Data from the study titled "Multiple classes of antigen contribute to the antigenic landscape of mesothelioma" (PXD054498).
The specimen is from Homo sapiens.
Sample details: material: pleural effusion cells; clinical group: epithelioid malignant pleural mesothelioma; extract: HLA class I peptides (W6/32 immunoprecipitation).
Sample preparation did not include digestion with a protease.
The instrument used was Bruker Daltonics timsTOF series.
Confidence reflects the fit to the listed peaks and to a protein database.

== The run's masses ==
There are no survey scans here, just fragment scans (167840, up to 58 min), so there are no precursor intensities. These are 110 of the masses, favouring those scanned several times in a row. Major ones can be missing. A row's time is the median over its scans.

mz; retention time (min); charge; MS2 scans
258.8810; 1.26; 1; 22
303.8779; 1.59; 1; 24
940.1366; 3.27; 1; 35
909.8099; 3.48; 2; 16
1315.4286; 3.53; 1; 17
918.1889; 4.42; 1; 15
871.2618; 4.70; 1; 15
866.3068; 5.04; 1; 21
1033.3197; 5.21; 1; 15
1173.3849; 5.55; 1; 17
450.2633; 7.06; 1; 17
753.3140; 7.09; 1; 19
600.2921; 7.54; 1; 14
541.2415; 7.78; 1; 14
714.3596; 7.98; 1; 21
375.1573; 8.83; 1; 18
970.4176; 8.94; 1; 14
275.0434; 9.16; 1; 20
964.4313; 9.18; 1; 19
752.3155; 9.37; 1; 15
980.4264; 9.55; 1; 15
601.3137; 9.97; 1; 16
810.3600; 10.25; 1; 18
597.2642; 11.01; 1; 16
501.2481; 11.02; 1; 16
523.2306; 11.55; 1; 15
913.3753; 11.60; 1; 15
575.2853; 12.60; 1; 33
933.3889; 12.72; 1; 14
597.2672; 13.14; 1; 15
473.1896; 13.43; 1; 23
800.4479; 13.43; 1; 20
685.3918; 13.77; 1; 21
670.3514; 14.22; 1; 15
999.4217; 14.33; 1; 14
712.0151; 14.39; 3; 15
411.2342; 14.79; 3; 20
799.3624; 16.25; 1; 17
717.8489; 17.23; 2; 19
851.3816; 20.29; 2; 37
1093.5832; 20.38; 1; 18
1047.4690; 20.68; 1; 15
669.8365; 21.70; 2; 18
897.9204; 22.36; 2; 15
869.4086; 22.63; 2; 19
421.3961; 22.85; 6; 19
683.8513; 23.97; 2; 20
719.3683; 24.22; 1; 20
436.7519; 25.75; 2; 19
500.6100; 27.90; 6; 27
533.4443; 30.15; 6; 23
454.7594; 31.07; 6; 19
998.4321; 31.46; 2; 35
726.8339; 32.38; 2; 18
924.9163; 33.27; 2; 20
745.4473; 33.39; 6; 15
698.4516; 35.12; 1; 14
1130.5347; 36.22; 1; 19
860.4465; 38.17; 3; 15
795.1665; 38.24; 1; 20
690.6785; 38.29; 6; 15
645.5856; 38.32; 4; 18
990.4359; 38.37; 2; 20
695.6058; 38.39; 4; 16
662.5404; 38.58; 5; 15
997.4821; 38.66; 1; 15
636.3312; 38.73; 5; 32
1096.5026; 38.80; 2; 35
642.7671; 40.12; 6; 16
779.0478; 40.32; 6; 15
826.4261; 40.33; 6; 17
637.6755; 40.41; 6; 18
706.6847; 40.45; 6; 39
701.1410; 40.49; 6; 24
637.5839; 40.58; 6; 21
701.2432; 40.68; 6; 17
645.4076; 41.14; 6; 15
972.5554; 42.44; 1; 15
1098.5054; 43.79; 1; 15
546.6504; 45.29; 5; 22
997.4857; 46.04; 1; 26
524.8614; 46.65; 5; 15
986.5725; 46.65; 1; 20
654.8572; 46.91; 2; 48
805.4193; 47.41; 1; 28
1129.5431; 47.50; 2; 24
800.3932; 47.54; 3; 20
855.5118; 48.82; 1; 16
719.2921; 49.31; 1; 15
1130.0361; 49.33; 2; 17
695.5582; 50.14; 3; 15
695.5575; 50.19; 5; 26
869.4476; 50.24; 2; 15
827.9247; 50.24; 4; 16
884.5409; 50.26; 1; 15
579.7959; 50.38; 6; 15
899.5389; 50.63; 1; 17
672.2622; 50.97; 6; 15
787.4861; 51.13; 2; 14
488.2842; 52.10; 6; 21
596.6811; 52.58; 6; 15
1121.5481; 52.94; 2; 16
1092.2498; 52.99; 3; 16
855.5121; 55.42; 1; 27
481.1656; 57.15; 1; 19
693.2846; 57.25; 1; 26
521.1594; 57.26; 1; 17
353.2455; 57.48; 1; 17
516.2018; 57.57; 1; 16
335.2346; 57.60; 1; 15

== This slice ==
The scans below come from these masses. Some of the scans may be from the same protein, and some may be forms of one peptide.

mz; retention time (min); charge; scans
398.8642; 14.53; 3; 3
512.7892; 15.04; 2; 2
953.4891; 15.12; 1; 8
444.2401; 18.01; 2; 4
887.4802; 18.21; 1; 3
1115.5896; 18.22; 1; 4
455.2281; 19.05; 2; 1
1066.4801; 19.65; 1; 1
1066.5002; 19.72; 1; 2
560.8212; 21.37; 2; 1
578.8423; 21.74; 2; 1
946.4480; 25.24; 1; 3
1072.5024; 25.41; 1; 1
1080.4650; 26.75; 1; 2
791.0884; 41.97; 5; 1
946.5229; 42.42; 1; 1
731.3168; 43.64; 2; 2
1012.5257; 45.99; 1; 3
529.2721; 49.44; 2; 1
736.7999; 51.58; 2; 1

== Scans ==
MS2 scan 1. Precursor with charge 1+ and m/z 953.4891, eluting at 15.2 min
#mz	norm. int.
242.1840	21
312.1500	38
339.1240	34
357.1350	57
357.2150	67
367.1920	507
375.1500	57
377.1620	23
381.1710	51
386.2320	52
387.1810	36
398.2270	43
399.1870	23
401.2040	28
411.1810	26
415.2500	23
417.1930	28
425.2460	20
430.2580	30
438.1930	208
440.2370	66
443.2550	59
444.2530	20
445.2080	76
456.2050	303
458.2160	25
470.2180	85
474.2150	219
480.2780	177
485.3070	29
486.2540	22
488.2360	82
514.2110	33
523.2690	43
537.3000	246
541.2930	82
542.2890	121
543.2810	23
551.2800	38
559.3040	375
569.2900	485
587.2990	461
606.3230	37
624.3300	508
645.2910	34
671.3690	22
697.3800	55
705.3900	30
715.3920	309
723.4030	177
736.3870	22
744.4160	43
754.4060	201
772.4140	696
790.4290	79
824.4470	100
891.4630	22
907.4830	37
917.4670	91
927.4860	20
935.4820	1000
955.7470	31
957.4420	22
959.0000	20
Peaks accounted for: 367.1920 (y3); 480.2780 (y4); 537.3000 (y5); 624.3300 (y6); 723.4030 (y7); 824.4470 (y8); 417.1930 (b4); 474.2150 (b5); 587.2990 (b6); 715.3920 (b7); 772.4140 (b8); 606.3230 (y6-H2O); 705.3900 (y7-H2O); 399.1870 (b4-H2O); 456.2050 (b5-H2O); 569.2900 (b6-H2O); 697.3800 (b7-H2O); 754.4060 (b8-H2O); 559.3040 (a6); 744.4160 (a8); 935.4820 (precursor-H2O); 242.1840 (int LK); 357.2150 (int VSGL); 386.2320 (int SGLK)
Best hit: ETVSGLKGY
Reliability: near certain
From: Cleavage and polyadenylation specificity factor subunit 1 (CPSF1, Q10570)

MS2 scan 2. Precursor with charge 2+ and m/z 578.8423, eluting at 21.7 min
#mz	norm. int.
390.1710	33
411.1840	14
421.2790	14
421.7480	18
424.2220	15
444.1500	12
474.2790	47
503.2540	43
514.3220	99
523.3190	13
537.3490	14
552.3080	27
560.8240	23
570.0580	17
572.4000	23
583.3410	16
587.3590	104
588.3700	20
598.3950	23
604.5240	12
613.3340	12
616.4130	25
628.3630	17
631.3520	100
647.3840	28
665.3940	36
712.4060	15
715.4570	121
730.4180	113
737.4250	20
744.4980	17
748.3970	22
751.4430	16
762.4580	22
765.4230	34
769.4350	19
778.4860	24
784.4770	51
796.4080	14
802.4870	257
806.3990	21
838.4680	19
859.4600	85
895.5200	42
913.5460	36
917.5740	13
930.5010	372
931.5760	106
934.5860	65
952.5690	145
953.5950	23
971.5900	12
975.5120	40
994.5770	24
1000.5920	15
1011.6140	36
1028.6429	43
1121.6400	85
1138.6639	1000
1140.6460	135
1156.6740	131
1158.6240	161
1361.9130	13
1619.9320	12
Peaks accounted for: 474.2790 (y3); 587.3590 (y4); 715.4570 (y5); 802.4870 (y6); 514.3220 (y8 2+); 784.4770 (y6-H2O); 913.5460 (y7-NH3); 424.2220 (b4-H2O); 552.3080 (b5-H2O); 665.3940 (b6-H2O); 778.4860 (b7-H2O); 934.5860 (b8-H2O); 1156.6740 (precursor); 588.3700 (y4 M+1)
Best hit: EPKSKLLRW
Reliability: near certain
From: Inositol hexakisphosphate kinase 2 (IP6K2, Q9UHH9)
Apparently also in the isolation window: EVAEVKISHF, charge 2, m/z 579.81; its peaks: 390.1710 (y3); 503.2540 (y4); 631.3520 (y5); 730.4180 (y6); 769.4350 (b7); 859.4600 (y7); 930.5010 (y8)

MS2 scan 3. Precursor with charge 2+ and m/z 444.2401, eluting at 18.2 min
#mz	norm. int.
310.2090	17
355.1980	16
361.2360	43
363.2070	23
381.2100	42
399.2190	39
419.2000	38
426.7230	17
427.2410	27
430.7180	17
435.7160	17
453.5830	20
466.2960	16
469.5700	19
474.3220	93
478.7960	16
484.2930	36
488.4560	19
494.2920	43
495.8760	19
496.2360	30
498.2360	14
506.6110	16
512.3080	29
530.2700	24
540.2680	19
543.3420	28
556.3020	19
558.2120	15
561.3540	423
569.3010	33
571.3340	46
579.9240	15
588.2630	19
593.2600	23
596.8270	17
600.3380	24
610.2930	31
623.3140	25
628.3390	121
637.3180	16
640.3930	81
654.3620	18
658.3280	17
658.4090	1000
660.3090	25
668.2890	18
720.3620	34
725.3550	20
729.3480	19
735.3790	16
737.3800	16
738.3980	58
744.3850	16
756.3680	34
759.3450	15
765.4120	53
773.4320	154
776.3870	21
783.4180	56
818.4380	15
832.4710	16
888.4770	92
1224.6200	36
Peaks accounted for: 361.2360 (y3); 474.3220 (y4); 561.3540 (y5); 658.4090 (y6); 773.4320 (y7); 543.3420 (y5-H2O); 640.3930 (y6-H2O); 399.2190 (int PSLT); 512.3080 (int PSLTI)
Best hit: NDPSLTIK
Reliability: near certain
From: Cytochrome c oxidase subunit 2 (MT-CO2, P00403)

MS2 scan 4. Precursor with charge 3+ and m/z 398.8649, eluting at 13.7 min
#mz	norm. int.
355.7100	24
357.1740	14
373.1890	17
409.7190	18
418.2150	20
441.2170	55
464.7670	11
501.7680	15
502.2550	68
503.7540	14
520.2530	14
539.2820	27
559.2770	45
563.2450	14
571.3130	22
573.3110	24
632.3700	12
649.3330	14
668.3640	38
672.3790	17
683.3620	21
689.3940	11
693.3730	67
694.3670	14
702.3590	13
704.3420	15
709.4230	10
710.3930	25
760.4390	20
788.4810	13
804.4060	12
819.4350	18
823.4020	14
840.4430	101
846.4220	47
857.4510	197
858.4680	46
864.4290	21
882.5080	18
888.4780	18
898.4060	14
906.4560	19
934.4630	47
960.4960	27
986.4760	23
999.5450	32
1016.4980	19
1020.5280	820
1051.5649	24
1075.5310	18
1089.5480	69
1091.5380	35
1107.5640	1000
Peaks accounted for: 441.2170 (y3); 710.3930 (y5); 355.7100 (y5 2+); 857.4510 (y6); 1107.5640 (y8); 1020.5280 (b8); 693.3730 (y5-NH3); 840.4430 (y6-NH3); 501.7680 (y7-H2O 2+); 1089.5480 (y8-H2O); 502.2550 (b8-NH3 2+); 694.3670 (y5-NH3 M+1); 858.4680 (y6 M+1)
Best hit: SSYFRIHER
Reliability: very likely
From: Zinc finger protein 627 (ZNF627, Q7L945) (or a close relative)

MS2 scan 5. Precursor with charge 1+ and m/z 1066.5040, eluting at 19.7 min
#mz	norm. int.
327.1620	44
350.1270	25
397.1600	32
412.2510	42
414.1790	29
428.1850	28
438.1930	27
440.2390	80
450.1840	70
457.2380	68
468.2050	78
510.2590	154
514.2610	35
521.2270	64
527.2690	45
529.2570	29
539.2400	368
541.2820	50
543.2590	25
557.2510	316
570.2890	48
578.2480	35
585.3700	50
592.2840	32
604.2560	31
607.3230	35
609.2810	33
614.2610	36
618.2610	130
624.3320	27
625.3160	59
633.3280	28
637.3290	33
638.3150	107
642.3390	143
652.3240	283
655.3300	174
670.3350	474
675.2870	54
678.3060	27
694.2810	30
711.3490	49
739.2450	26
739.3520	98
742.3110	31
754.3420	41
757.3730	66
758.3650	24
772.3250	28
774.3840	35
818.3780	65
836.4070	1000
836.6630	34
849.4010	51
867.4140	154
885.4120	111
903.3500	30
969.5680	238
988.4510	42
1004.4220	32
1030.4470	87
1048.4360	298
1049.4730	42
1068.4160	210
Peaks accounted for: 397.1600 (y3); 510.2590 (y4); 638.3150 (y6); 739.3520 (y7); 836.4070 (y8); 557.2510 (b6); 670.3350 (b7); 757.3730 (b8); 885.4120 (b9); 818.3780 (y8-H2O); 468.2050 (b5-H2O); 539.2400 (b6-H2O); 652.3240 (b7-H2O); 867.4140 (b9-H2O); 529.2570 (a6); 642.3390 (a7); 1049.4730 (precursor-NH3); 327.1620 (int PTGA); 440.2390 (int PTGAI); 758.3650 (b8 M+1)
Best hit: ETPTGAISQY
Reliability: near certain
From: TOG array regulator of axonemal microtubules protein 1 (TOGARAM1, Q9Y4F4)

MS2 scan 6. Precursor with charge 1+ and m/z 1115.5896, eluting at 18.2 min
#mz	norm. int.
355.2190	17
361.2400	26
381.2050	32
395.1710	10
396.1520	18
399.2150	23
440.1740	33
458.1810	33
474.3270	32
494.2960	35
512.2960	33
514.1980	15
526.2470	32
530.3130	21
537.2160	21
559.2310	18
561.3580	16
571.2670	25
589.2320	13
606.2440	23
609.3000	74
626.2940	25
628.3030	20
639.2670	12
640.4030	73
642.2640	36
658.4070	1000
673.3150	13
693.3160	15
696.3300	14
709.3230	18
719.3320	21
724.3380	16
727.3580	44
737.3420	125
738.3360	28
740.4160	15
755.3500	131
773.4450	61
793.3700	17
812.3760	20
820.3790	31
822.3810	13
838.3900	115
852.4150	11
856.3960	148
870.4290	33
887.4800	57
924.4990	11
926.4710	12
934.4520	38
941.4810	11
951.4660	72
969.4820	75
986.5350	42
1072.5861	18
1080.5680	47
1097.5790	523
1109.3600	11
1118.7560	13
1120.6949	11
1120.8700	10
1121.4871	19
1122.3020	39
Compared with scan 3, the neutral mass is about 228.12 Da heavier. Recurring here: scan 3's y3, y4, y5, y6 and y7.
Peaks accounted for: 361.2400 (y3); 474.3270 (y4); 561.3580 (y5); 658.4070 (y6); 773.4450 (y7); 887.4800 (y8); 986.5350 (y9); 458.1810 (b4); 642.2640 (b6); 755.3500 (b7); 856.3960 (b8); 969.4820 (b9); 640.4030 (y6-H2O); 870.4290 (y8-NH3); 537.2160 (b5-H2O); 737.3420 (b7-H2O); 738.3360 (b7-NH3); 838.3900 (b8-H2O); 951.4660 (b9-H2O); 727.3580 (a7); 941.4810 (a9); 1097.5790 (precursor-H2O); 399.2150 (int PSLT); 512.2960 (int PSLTI)
Best hit: EVNDPSLTIK
Reliability: near certain
From: Cytochrome c oxidase subunit 2 (MT-CO2, P00403)

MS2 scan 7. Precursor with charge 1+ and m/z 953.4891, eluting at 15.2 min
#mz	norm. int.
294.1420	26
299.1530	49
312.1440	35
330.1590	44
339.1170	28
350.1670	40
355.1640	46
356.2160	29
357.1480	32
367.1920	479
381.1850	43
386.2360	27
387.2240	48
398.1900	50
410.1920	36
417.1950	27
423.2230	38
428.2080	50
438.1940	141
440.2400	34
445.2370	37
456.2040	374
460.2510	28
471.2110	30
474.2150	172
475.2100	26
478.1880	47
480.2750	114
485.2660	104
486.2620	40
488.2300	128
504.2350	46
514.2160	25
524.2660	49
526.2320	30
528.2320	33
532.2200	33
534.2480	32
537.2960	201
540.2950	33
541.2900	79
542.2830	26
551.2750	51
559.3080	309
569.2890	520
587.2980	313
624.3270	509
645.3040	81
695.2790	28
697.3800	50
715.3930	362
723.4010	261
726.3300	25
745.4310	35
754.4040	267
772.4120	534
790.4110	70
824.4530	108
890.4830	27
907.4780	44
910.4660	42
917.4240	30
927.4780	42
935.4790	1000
Same precursor as scan 1 and at about the same time. Recurring here: that scan's b7, b8, y3, y4, y5, y6, y7 and y8.
Peaks accounted for: 367.1920 (y3); 480.2750 (y4); 537.2960 (y5); 624.3270 (y6); 723.4010 (y7); 824.4530 (y8); 330.1590 (b3); 417.1950 (b4); 474.2150 (b5); 587.2980 (b6); 715.3930 (b7); 772.4120 (b8); 456.2040 (b5-H2O); 569.2890 (b6-H2O); 697.3800 (b7-H2O); 754.4040 (b8-H2O); 559.3080 (a6); 935.4790 (precursor-H2O); 386.2360 (int SGLK); 475.2100 (b5 M+1)
Best hit: ETVSGLKGY
Reliability: near certain
From: Cleavage and polyadenylation specificity factor subunit 1 (CPSF1, Q10570)

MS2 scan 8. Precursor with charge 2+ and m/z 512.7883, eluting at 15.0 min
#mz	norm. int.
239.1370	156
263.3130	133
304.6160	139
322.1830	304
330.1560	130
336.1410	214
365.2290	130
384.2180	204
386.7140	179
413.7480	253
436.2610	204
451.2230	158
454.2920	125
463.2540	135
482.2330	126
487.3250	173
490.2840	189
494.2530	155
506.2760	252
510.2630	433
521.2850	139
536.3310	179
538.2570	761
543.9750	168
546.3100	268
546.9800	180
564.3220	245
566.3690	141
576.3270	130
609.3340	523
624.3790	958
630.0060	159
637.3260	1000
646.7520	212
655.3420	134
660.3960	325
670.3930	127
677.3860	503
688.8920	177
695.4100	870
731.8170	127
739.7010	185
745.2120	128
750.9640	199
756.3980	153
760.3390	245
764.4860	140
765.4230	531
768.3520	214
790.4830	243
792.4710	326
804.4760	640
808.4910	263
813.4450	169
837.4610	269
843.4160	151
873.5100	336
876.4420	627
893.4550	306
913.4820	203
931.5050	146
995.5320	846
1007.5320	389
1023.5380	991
Peaks accounted for: 487.3250 (y4); 624.3790 (y5); 695.4100 (y6); 808.4910 (y7); 330.1560 (b3); 538.2570 (b5); 637.3260 (b6); 765.4230 (b7); 893.4550 (b8); 876.4420 (b8-NH3); 510.2630 (a5); 609.3340 (a6); 322.1830 (int LAH); 365.2290 (int HVK); 436.2610 (int AHVK); 451.2230 (int ELAH)
Best hit: SELAHVKQL
Reliability: near certain
From: Serine/threonine-protein kinase D2 (PRKD2, Q9BZL6)

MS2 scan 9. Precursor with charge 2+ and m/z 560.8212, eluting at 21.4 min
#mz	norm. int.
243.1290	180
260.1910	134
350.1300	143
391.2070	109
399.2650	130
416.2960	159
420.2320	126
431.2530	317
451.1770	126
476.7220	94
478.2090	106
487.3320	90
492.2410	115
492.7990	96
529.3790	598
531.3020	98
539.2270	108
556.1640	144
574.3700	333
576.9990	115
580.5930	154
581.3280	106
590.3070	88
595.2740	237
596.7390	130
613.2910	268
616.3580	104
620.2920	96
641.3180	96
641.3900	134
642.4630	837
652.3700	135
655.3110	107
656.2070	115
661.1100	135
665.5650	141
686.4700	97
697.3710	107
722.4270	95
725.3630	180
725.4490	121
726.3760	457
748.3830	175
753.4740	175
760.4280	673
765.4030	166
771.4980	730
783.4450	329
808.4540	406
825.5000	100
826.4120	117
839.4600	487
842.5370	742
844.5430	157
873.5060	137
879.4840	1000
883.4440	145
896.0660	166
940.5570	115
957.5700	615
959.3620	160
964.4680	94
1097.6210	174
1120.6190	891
Peaks accounted for: 416.2960 (y3); 529.3790 (y4); 642.4630 (y5); 771.4980 (y6); 842.5370 (y7); 957.5700 (y8); 350.1300 (b3); 399.2650 (y3-NH3); 825.5000 (y7-NH3); 940.5570 (y8-NH3); 1120.6190 (precursor)
Best hit: YDAEIILKR
Reliability: very likely
From: Chloride channel CLIC-like protein 1 (CLCC1, Q96S66)

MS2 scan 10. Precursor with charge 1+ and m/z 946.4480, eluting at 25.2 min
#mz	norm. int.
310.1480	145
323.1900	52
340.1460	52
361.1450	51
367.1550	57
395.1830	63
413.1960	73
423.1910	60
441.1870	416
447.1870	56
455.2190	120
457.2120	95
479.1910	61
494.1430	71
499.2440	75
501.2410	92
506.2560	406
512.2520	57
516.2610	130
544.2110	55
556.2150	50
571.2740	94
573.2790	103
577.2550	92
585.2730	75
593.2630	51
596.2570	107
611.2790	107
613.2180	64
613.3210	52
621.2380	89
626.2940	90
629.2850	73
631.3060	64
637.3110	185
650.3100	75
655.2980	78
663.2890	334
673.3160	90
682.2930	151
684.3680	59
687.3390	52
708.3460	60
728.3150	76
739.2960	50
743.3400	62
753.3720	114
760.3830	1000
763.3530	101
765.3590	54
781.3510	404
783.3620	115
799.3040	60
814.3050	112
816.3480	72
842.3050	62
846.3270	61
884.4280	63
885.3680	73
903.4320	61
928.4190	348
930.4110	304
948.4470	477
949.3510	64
Peaks accounted for: 506.2560 (y5); 310.1480 (b3); 441.1870 (b4); 682.2930 (b7); 781.3510 (b8); 577.2550 (b6-H2O); 763.3530 (b8-H2O); 413.1960 (a4); 753.3720 (a8); 928.4190 (precursor-H2O)
Best hit: HTAMPGSVF
Reliability: near certain
From: Chemerin-like receptor 1 (CMKLR1, Q99788)

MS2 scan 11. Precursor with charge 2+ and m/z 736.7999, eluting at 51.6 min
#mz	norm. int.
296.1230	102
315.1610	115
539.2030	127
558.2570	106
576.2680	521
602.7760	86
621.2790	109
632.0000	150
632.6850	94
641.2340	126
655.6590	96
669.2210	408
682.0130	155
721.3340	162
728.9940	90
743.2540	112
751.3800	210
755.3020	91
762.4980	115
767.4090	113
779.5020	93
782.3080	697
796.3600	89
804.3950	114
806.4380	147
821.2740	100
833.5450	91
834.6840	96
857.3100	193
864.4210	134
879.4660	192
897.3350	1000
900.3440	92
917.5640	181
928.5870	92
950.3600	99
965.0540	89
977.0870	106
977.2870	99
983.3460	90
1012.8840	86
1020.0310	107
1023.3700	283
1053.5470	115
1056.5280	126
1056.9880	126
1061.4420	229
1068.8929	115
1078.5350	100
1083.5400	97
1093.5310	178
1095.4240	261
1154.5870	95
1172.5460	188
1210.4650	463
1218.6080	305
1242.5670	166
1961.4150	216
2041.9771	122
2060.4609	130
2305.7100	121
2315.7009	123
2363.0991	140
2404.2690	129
Peaks accounted for: 576.2680 (y5); 804.3950 (y7); 669.2210 (b5); 782.3080 (b6); 897.3350 (b7); 1095.4240 (b9); 1210.4650 (b10); 558.2570 (y5-H2O); 641.2340 (a5)
Best hit: HDDDWIDPTDML
Reliability: very likely
From: Chloride channel CLIC-like protein 1 (CLCC1, Q96S66)

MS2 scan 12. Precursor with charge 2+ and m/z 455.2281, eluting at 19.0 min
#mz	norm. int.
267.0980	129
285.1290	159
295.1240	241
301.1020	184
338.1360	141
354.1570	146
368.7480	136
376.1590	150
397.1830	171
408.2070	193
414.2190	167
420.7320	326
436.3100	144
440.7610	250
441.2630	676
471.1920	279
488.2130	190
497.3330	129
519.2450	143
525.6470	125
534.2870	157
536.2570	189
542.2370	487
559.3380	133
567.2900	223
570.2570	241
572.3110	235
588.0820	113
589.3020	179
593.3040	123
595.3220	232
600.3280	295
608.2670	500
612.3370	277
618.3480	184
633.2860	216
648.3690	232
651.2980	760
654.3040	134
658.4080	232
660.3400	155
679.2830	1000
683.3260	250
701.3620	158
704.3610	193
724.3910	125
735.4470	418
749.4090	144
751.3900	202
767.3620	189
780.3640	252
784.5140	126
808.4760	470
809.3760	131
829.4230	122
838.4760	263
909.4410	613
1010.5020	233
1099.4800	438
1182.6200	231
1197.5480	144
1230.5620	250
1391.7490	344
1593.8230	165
Peaks accounted for: 572.3110 (y5); 701.3620 (y6); 338.1360 (b3); 542.2370 (b5); 679.2830 (b6); 683.3260 (y6-H2O); 651.2980 (a6); 909.4410 (precursor)
Best hit: AHEFGHVL
Reliability: very likely
From: Stromelysin-3 (MMP11, P24347)

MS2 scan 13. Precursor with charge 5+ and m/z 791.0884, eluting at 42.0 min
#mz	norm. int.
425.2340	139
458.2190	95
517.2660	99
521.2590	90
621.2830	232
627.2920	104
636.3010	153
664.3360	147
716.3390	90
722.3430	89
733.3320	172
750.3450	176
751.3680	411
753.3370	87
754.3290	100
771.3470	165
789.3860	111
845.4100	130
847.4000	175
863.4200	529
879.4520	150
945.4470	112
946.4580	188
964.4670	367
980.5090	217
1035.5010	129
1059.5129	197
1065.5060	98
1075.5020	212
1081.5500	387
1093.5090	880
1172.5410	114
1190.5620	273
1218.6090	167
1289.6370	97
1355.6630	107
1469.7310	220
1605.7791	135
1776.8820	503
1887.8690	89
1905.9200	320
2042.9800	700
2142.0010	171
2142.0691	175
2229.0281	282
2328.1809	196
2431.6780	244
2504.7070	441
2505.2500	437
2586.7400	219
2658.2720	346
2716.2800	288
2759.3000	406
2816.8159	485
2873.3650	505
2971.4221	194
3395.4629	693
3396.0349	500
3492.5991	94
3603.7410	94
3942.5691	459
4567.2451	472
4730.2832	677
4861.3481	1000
Peaks accounted for: no assignments
Best hit: not identified

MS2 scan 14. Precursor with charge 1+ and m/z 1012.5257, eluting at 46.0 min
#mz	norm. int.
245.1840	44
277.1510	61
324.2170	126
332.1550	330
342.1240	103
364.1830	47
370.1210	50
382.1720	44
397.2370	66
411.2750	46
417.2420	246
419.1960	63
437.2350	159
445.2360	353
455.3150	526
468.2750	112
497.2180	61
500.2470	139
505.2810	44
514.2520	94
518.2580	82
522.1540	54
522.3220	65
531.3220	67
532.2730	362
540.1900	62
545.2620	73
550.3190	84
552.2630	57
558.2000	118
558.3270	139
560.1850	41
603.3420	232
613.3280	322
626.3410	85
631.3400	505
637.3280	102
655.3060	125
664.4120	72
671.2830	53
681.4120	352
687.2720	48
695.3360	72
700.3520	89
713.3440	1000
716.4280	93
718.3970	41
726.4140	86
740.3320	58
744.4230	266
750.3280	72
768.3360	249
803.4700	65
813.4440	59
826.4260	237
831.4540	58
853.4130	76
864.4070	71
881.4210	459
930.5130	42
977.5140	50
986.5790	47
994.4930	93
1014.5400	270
Peaks accounted for: 713.3440 (y6); 826.4260 (y7); 397.2370 (b4); 468.2750 (b5); 631.3400 (b6); 744.4230 (b7); 831.4540 (b8); 364.1830 (y3-H2O); 695.3360 (y6-H2O); 613.3280 (b6-H2O); 726.4140 (b7-H2O); 813.4440 (b8-H2O); 603.3420 (a6); 716.4280 (a7); 803.4700 (a8); 332.1550 (int PAY); 445.2360 (int LPAY); 532.2730 (int PAYLS)
Best hit: SVLPAYLSY
Reliability: near certain
From: Cleavage and polyadenylation specificity factor subunit 1 (CPSF1, Q10570)

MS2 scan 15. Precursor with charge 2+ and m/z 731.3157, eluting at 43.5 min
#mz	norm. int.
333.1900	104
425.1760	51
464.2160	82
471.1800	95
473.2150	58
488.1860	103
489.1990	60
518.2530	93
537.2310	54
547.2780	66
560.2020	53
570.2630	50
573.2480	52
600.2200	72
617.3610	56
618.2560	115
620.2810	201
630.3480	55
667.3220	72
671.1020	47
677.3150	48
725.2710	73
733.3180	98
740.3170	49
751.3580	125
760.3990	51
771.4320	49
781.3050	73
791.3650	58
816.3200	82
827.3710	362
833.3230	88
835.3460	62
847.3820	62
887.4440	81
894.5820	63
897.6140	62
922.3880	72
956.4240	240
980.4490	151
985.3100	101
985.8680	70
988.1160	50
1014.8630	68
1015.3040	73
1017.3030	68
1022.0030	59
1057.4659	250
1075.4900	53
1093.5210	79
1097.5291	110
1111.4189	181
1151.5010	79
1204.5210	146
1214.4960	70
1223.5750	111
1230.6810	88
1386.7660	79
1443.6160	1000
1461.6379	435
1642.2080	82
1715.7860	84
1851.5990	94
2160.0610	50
Peaks accounted for: 333.1900 (y2); 464.2160 (y3); 740.3170 (y5); 827.3710 (y6); 956.4240 (y7); 1057.4659 (y8); 1204.5210 (y9); 489.1990 (b4-NH3); 618.2560 (b5-NH3); 833.3230 (b7-H2O); 1111.4189 (b9-H2O); 620.2810 (b10-H2O 2+); 1461.6379 (precursor)
Best hit: QEFTESEFMKW
Reliability: near certain
From: RNA polymerase-associated protein RTF1 homolog (RTF1, Q92541)

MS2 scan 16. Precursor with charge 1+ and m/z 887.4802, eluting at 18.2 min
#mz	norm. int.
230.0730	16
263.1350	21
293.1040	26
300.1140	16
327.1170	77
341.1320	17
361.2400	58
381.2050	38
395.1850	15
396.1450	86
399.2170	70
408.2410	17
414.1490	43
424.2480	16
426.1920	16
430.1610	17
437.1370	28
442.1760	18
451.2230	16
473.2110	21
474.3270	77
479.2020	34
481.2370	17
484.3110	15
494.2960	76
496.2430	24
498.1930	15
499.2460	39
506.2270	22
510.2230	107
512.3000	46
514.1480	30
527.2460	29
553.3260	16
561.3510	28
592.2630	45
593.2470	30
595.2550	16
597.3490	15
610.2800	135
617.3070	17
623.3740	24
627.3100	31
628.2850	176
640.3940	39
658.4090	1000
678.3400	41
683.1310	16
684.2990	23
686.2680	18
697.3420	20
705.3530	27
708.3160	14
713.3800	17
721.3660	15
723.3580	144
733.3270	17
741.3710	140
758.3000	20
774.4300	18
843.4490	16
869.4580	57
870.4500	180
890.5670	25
Same neutral mass as scan 3, at another charge and at about the same time. Shared peaks include that scan's y3, y4, y5 and y6.
Peaks accounted for: 361.2400 (y3); 474.3270 (y4); 561.3510 (y5); 658.4090 (y6); 230.0730 (b2); 327.1170 (b3); 414.1490 (b4); 527.2460 (b5); 628.2850 (b6); 741.3710 (b7); 640.3940 (y6-H2O); 396.1450 (b4-H2O); 510.2230 (b5-NH3); 610.2800 (b6-H2O); 723.3580 (b7-H2O); 499.2460 (a5); 713.3800 (a7); 869.4580 (precursor-H2O); 870.4500 (precursor-NH3); 300.1140 (int DPS); 399.2170 (int PSLT); 512.3000 (int PSLTI)
Best hit: NDPSLTIK
Reliability: near certain
From: Cytochrome c oxidase subunit 2 (MT-CO2, P00403)

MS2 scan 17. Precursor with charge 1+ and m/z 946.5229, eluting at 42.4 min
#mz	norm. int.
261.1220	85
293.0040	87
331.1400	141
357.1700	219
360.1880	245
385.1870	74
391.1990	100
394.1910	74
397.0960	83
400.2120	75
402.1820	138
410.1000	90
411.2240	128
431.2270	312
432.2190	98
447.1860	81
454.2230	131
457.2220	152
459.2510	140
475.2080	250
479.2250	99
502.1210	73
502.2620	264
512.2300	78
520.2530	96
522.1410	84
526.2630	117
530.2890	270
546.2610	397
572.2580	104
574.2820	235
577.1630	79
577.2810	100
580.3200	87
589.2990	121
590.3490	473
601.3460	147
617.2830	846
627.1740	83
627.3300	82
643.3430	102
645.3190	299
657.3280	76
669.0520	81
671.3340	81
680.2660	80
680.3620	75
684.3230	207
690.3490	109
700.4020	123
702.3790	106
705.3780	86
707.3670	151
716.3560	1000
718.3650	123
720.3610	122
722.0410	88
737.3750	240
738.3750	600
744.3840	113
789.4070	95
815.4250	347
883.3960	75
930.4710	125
Peaks accounted for: 590.3490 (y5); 705.3780 (y6); 357.1700 (b4); 454.2230 (b5); 617.2830 (b6); 716.3560 (b7); 815.4250 (b8); 589.2990 (a6); 360.1880 (int PYV); 447.1860 (int ADPY); 459.2510 (int PYVV); 475.2080 (int DPYV)
Best hit: AVADPYVVI
Reliability: very likely
From: Cleavage and polyadenylation specificity factor subunit 1 (CPSF1, Q10570)

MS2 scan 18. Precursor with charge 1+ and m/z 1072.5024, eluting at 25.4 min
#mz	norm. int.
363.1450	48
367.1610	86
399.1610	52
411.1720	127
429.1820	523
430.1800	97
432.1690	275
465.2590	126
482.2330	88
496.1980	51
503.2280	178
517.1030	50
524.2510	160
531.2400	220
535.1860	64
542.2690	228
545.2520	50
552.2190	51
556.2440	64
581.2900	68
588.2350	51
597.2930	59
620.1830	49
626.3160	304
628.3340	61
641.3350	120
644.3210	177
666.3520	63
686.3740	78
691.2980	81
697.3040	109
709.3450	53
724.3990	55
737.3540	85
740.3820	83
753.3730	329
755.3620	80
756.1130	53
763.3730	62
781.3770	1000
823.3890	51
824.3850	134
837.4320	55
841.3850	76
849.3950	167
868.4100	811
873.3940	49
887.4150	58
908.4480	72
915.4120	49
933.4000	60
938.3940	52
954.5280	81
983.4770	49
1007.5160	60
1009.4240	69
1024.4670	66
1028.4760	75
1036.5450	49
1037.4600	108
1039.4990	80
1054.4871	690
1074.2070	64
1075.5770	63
Peaks accounted for: 429.1820 (y3); 542.2690 (y4); 641.3350 (y5); 432.1690 (b4); 531.2400 (b5); 644.3210 (b6); 781.3770 (b7); 868.4100 (b8); 411.1720 (y3-H2O); 524.2510 (y4-H2O); 626.3160 (b6-H2O); 763.3730 (b7-H2O); 753.3730 (a7); 1054.4871 (precursor-H2O); 430.1800 (y3 M+1)
Best hit: TSQDVLHSW
Reliability: near certain
From: Cytochrome c oxidase subunit 2 (MT-CO2, P00403)

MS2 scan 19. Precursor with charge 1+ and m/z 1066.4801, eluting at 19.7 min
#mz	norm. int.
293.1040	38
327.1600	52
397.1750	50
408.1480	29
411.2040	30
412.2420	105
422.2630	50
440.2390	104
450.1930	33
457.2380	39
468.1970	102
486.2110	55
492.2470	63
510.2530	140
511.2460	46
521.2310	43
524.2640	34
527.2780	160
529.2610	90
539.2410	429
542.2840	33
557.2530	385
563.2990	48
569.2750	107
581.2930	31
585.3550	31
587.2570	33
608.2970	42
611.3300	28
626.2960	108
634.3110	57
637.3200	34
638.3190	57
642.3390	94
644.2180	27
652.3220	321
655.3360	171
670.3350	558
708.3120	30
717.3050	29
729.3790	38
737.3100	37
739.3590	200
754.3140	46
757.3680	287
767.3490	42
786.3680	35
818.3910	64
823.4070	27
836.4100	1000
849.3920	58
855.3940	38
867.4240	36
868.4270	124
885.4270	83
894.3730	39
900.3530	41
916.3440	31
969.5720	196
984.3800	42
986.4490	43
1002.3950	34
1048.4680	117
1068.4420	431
Same precursor as scan 5 and at about the same time. Shared peaks include scan 5's b6, b7, b8, b9, y4, y7 and y8.
Peaks accounted for: 510.2530 (y4); 581.2930 (y5); 739.3590 (y7); 836.4100 (y8); 557.2530 (b6); 670.3350 (b7); 757.3680 (b8); 885.4270 (b9); 492.2470 (y4-H2O); 539.2410 (b6-H2O); 652.3220 (b7-H2O); 867.4240 (b9-H2O); 529.2610 (a6); 642.3390 (a7); 729.3790 (a8); 327.1600 (int PTGA); 527.2780 (int PTGAIS)
Best hit: ETPTGAISQY
Reliability: very likely
From: TOG array regulator of axonemal microtubules protein 1 (TOGARAM1, Q9Y4F4)

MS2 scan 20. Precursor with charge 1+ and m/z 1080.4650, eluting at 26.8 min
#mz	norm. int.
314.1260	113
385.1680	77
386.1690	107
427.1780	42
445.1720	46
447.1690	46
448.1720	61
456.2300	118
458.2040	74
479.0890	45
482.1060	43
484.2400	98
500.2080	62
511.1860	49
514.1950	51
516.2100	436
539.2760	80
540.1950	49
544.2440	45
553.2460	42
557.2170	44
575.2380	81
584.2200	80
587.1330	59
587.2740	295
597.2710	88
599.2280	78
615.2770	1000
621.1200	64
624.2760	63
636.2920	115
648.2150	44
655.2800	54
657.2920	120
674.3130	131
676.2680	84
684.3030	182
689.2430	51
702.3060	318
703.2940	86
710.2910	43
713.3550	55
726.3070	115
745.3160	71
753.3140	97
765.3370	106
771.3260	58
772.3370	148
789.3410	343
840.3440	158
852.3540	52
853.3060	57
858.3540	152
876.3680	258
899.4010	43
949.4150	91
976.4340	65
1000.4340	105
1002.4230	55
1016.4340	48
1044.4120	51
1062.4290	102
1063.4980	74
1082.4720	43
Peaks accounted for: 636.2920 (y6); 765.3370 (y7); 852.3540 (y8); 949.4150 (y9); 445.1720 (b4); 516.2100 (b5); 615.2770 (b6); 702.3060 (b7); 789.3410 (b8); 876.3680 (b9); 448.1720 (y4-H2O); 597.2710 (b6-H2O); 684.3030 (b7-H2O); 771.3260 (b8-H2O); 858.3540 (b9-H2O); 587.2740 (a6); 674.3130 (a7); 385.1680 (int PSEA); 484.2400 (int PSEAV)
Best hit: MPSEAVSSSW
Reliability: near certain
From: TOG array regulator of axonemal microtubules protein 1 (TOGARAM1, Q9Y4F4)

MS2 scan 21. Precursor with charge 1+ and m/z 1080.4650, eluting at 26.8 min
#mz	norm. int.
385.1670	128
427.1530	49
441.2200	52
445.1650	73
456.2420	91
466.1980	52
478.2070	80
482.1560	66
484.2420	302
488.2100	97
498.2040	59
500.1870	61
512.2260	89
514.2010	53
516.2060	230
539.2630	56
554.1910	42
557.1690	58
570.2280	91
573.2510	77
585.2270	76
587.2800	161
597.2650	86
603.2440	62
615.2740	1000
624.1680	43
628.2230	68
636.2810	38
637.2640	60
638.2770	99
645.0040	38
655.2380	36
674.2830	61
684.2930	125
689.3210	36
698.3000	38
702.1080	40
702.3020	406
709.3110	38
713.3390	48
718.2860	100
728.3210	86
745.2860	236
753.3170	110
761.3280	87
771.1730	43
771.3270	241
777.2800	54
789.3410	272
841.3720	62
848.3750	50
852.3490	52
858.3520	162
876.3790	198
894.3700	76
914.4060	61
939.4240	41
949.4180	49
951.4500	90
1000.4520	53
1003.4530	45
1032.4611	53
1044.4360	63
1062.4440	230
The same precursor as scan 20 and at about the same time. The peaks in common include that scan's b5, b6, b7, b8, b9, y6, y8 and y9.
Peaks accounted for: 466.1980 (y4); 636.2810 (y6); 852.3490 (y8); 949.4180 (y9); 445.1650 (b4); 516.2060 (b5); 615.2740 (b6); 702.3020 (b7); 789.3410 (b8); 876.3790 (b9); 498.2040 (b5-H2O); 597.2650 (b6-H2O); 684.2930 (b7-H2O); 771.3270 (b8-H2O); 858.3520 (b9-H2O); 488.2100 (a5); 587.2800 (a6); 848.3750 (a9); 1062.4440 (precursor-H2O); 385.1670 (int PSEA); 484.2420 (int PSEAV)
Best hit: MPSEAVSSSW
Reliability: near certain
From: TOG array regulator of axonemal microtubules protein 1 (TOGARAM1, Q9Y4F4)

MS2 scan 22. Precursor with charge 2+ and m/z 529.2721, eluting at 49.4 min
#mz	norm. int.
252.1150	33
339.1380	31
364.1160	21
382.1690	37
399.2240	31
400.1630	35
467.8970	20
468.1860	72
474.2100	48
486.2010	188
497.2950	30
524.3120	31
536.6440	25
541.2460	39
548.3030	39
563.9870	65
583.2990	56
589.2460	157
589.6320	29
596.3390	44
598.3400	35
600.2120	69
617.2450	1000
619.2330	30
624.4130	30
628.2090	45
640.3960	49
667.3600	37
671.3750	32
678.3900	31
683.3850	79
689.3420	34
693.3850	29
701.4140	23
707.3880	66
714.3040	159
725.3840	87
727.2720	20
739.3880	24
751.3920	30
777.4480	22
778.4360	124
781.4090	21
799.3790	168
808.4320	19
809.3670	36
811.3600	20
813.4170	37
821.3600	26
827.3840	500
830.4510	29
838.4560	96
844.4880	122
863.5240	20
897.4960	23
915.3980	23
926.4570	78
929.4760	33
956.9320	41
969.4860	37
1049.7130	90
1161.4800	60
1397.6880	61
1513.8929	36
Peaks accounted for: 252.1150 (b2); 339.1380 (b3); 486.2010 (b4); 617.2450 (b5); 714.3040 (b6); 827.3840 (b7); 926.4570 (b8); 468.1860 (b4-H2O); 600.2120 (b5-NH3); 809.3670 (b7-H2O); 589.2460 (a5); 799.3790 (a7)
Best hit: NHSFMPIVL
Reliability: near certain
From: Cytochrome c oxidase subunit 2 (MT-CO2, P00403)

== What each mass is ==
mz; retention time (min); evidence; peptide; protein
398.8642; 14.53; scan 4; SSYFRIHER; ZNF627 (or a close relative)
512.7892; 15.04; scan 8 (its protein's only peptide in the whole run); SELAHVKQL; PRKD2 (rests on one peptide)
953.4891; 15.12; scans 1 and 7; ETVSGLKGY; CPSF1
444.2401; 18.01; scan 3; NDPSLTIK; MT-CO2
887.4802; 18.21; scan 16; NDPSLTIK; MT-CO2
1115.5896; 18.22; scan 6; EVNDPSLTIK; MT-CO2
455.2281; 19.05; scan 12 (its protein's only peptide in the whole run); AHEFGHVL; MMP11 (rests on one peptide)
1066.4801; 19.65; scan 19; ETPTGAISQY; TOGARAM1
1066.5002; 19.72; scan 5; ETPTGAISQY; TOGARAM1
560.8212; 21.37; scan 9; YDAEIILKR; CLCC1
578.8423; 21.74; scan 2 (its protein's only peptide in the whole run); EPKSKLLRW; IP6K2 (rests on one peptide)
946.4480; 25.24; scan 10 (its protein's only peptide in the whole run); HTAMPGSVF; CMKLR1 (rests on one peptide)
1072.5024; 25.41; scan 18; TSQDVLHSW; MT-CO2
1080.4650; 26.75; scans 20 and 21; MPSEAVSSSW; TOGARAM1
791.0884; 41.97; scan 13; unassigned; -
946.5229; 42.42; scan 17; AVADPYVVI; CPSF1
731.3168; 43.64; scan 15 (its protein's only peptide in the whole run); QEFTESEFMKW; RTF1 (rests on one peptide)
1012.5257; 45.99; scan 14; SVLPAYLSY; CPSF1
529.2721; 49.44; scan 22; NHSFMPIVL; MT-CO2
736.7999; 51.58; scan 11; HDDDWIDPTDML; CLCC1

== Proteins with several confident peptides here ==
- Scans 1, 7, 14 and 17: 3 peptides of Cleavage and polyadenylation specificity factor subunit 1 (CPSF1, Q10570). These scans cover residues 650-658, 999-1007 and 1112-1120 of its 1443 residues.
- Scans 3, 6, 16, 18 and 22: 4 peptides of Cytochrome c oxidase subunit 2 (MT-CO2, P00403). These scans cover residues 89-98, 155-163 and 203-211 of its 227 residues.
- Scans 5, 19, 20 and 21: 2 peptides of TOG array regulator of axonemal microtubules protein 1 (TOGARAM1, Q9Y4F4). These scans cover residues 73-82 and 1221-1230 of its 1720 residues.
- Scans 9 and 11: 2 peptides of Chloride channel CLIC-like protein 1 (CLCC1, Q96S66). These scans cover residues 19-30 and 123-131 of its 551 residues.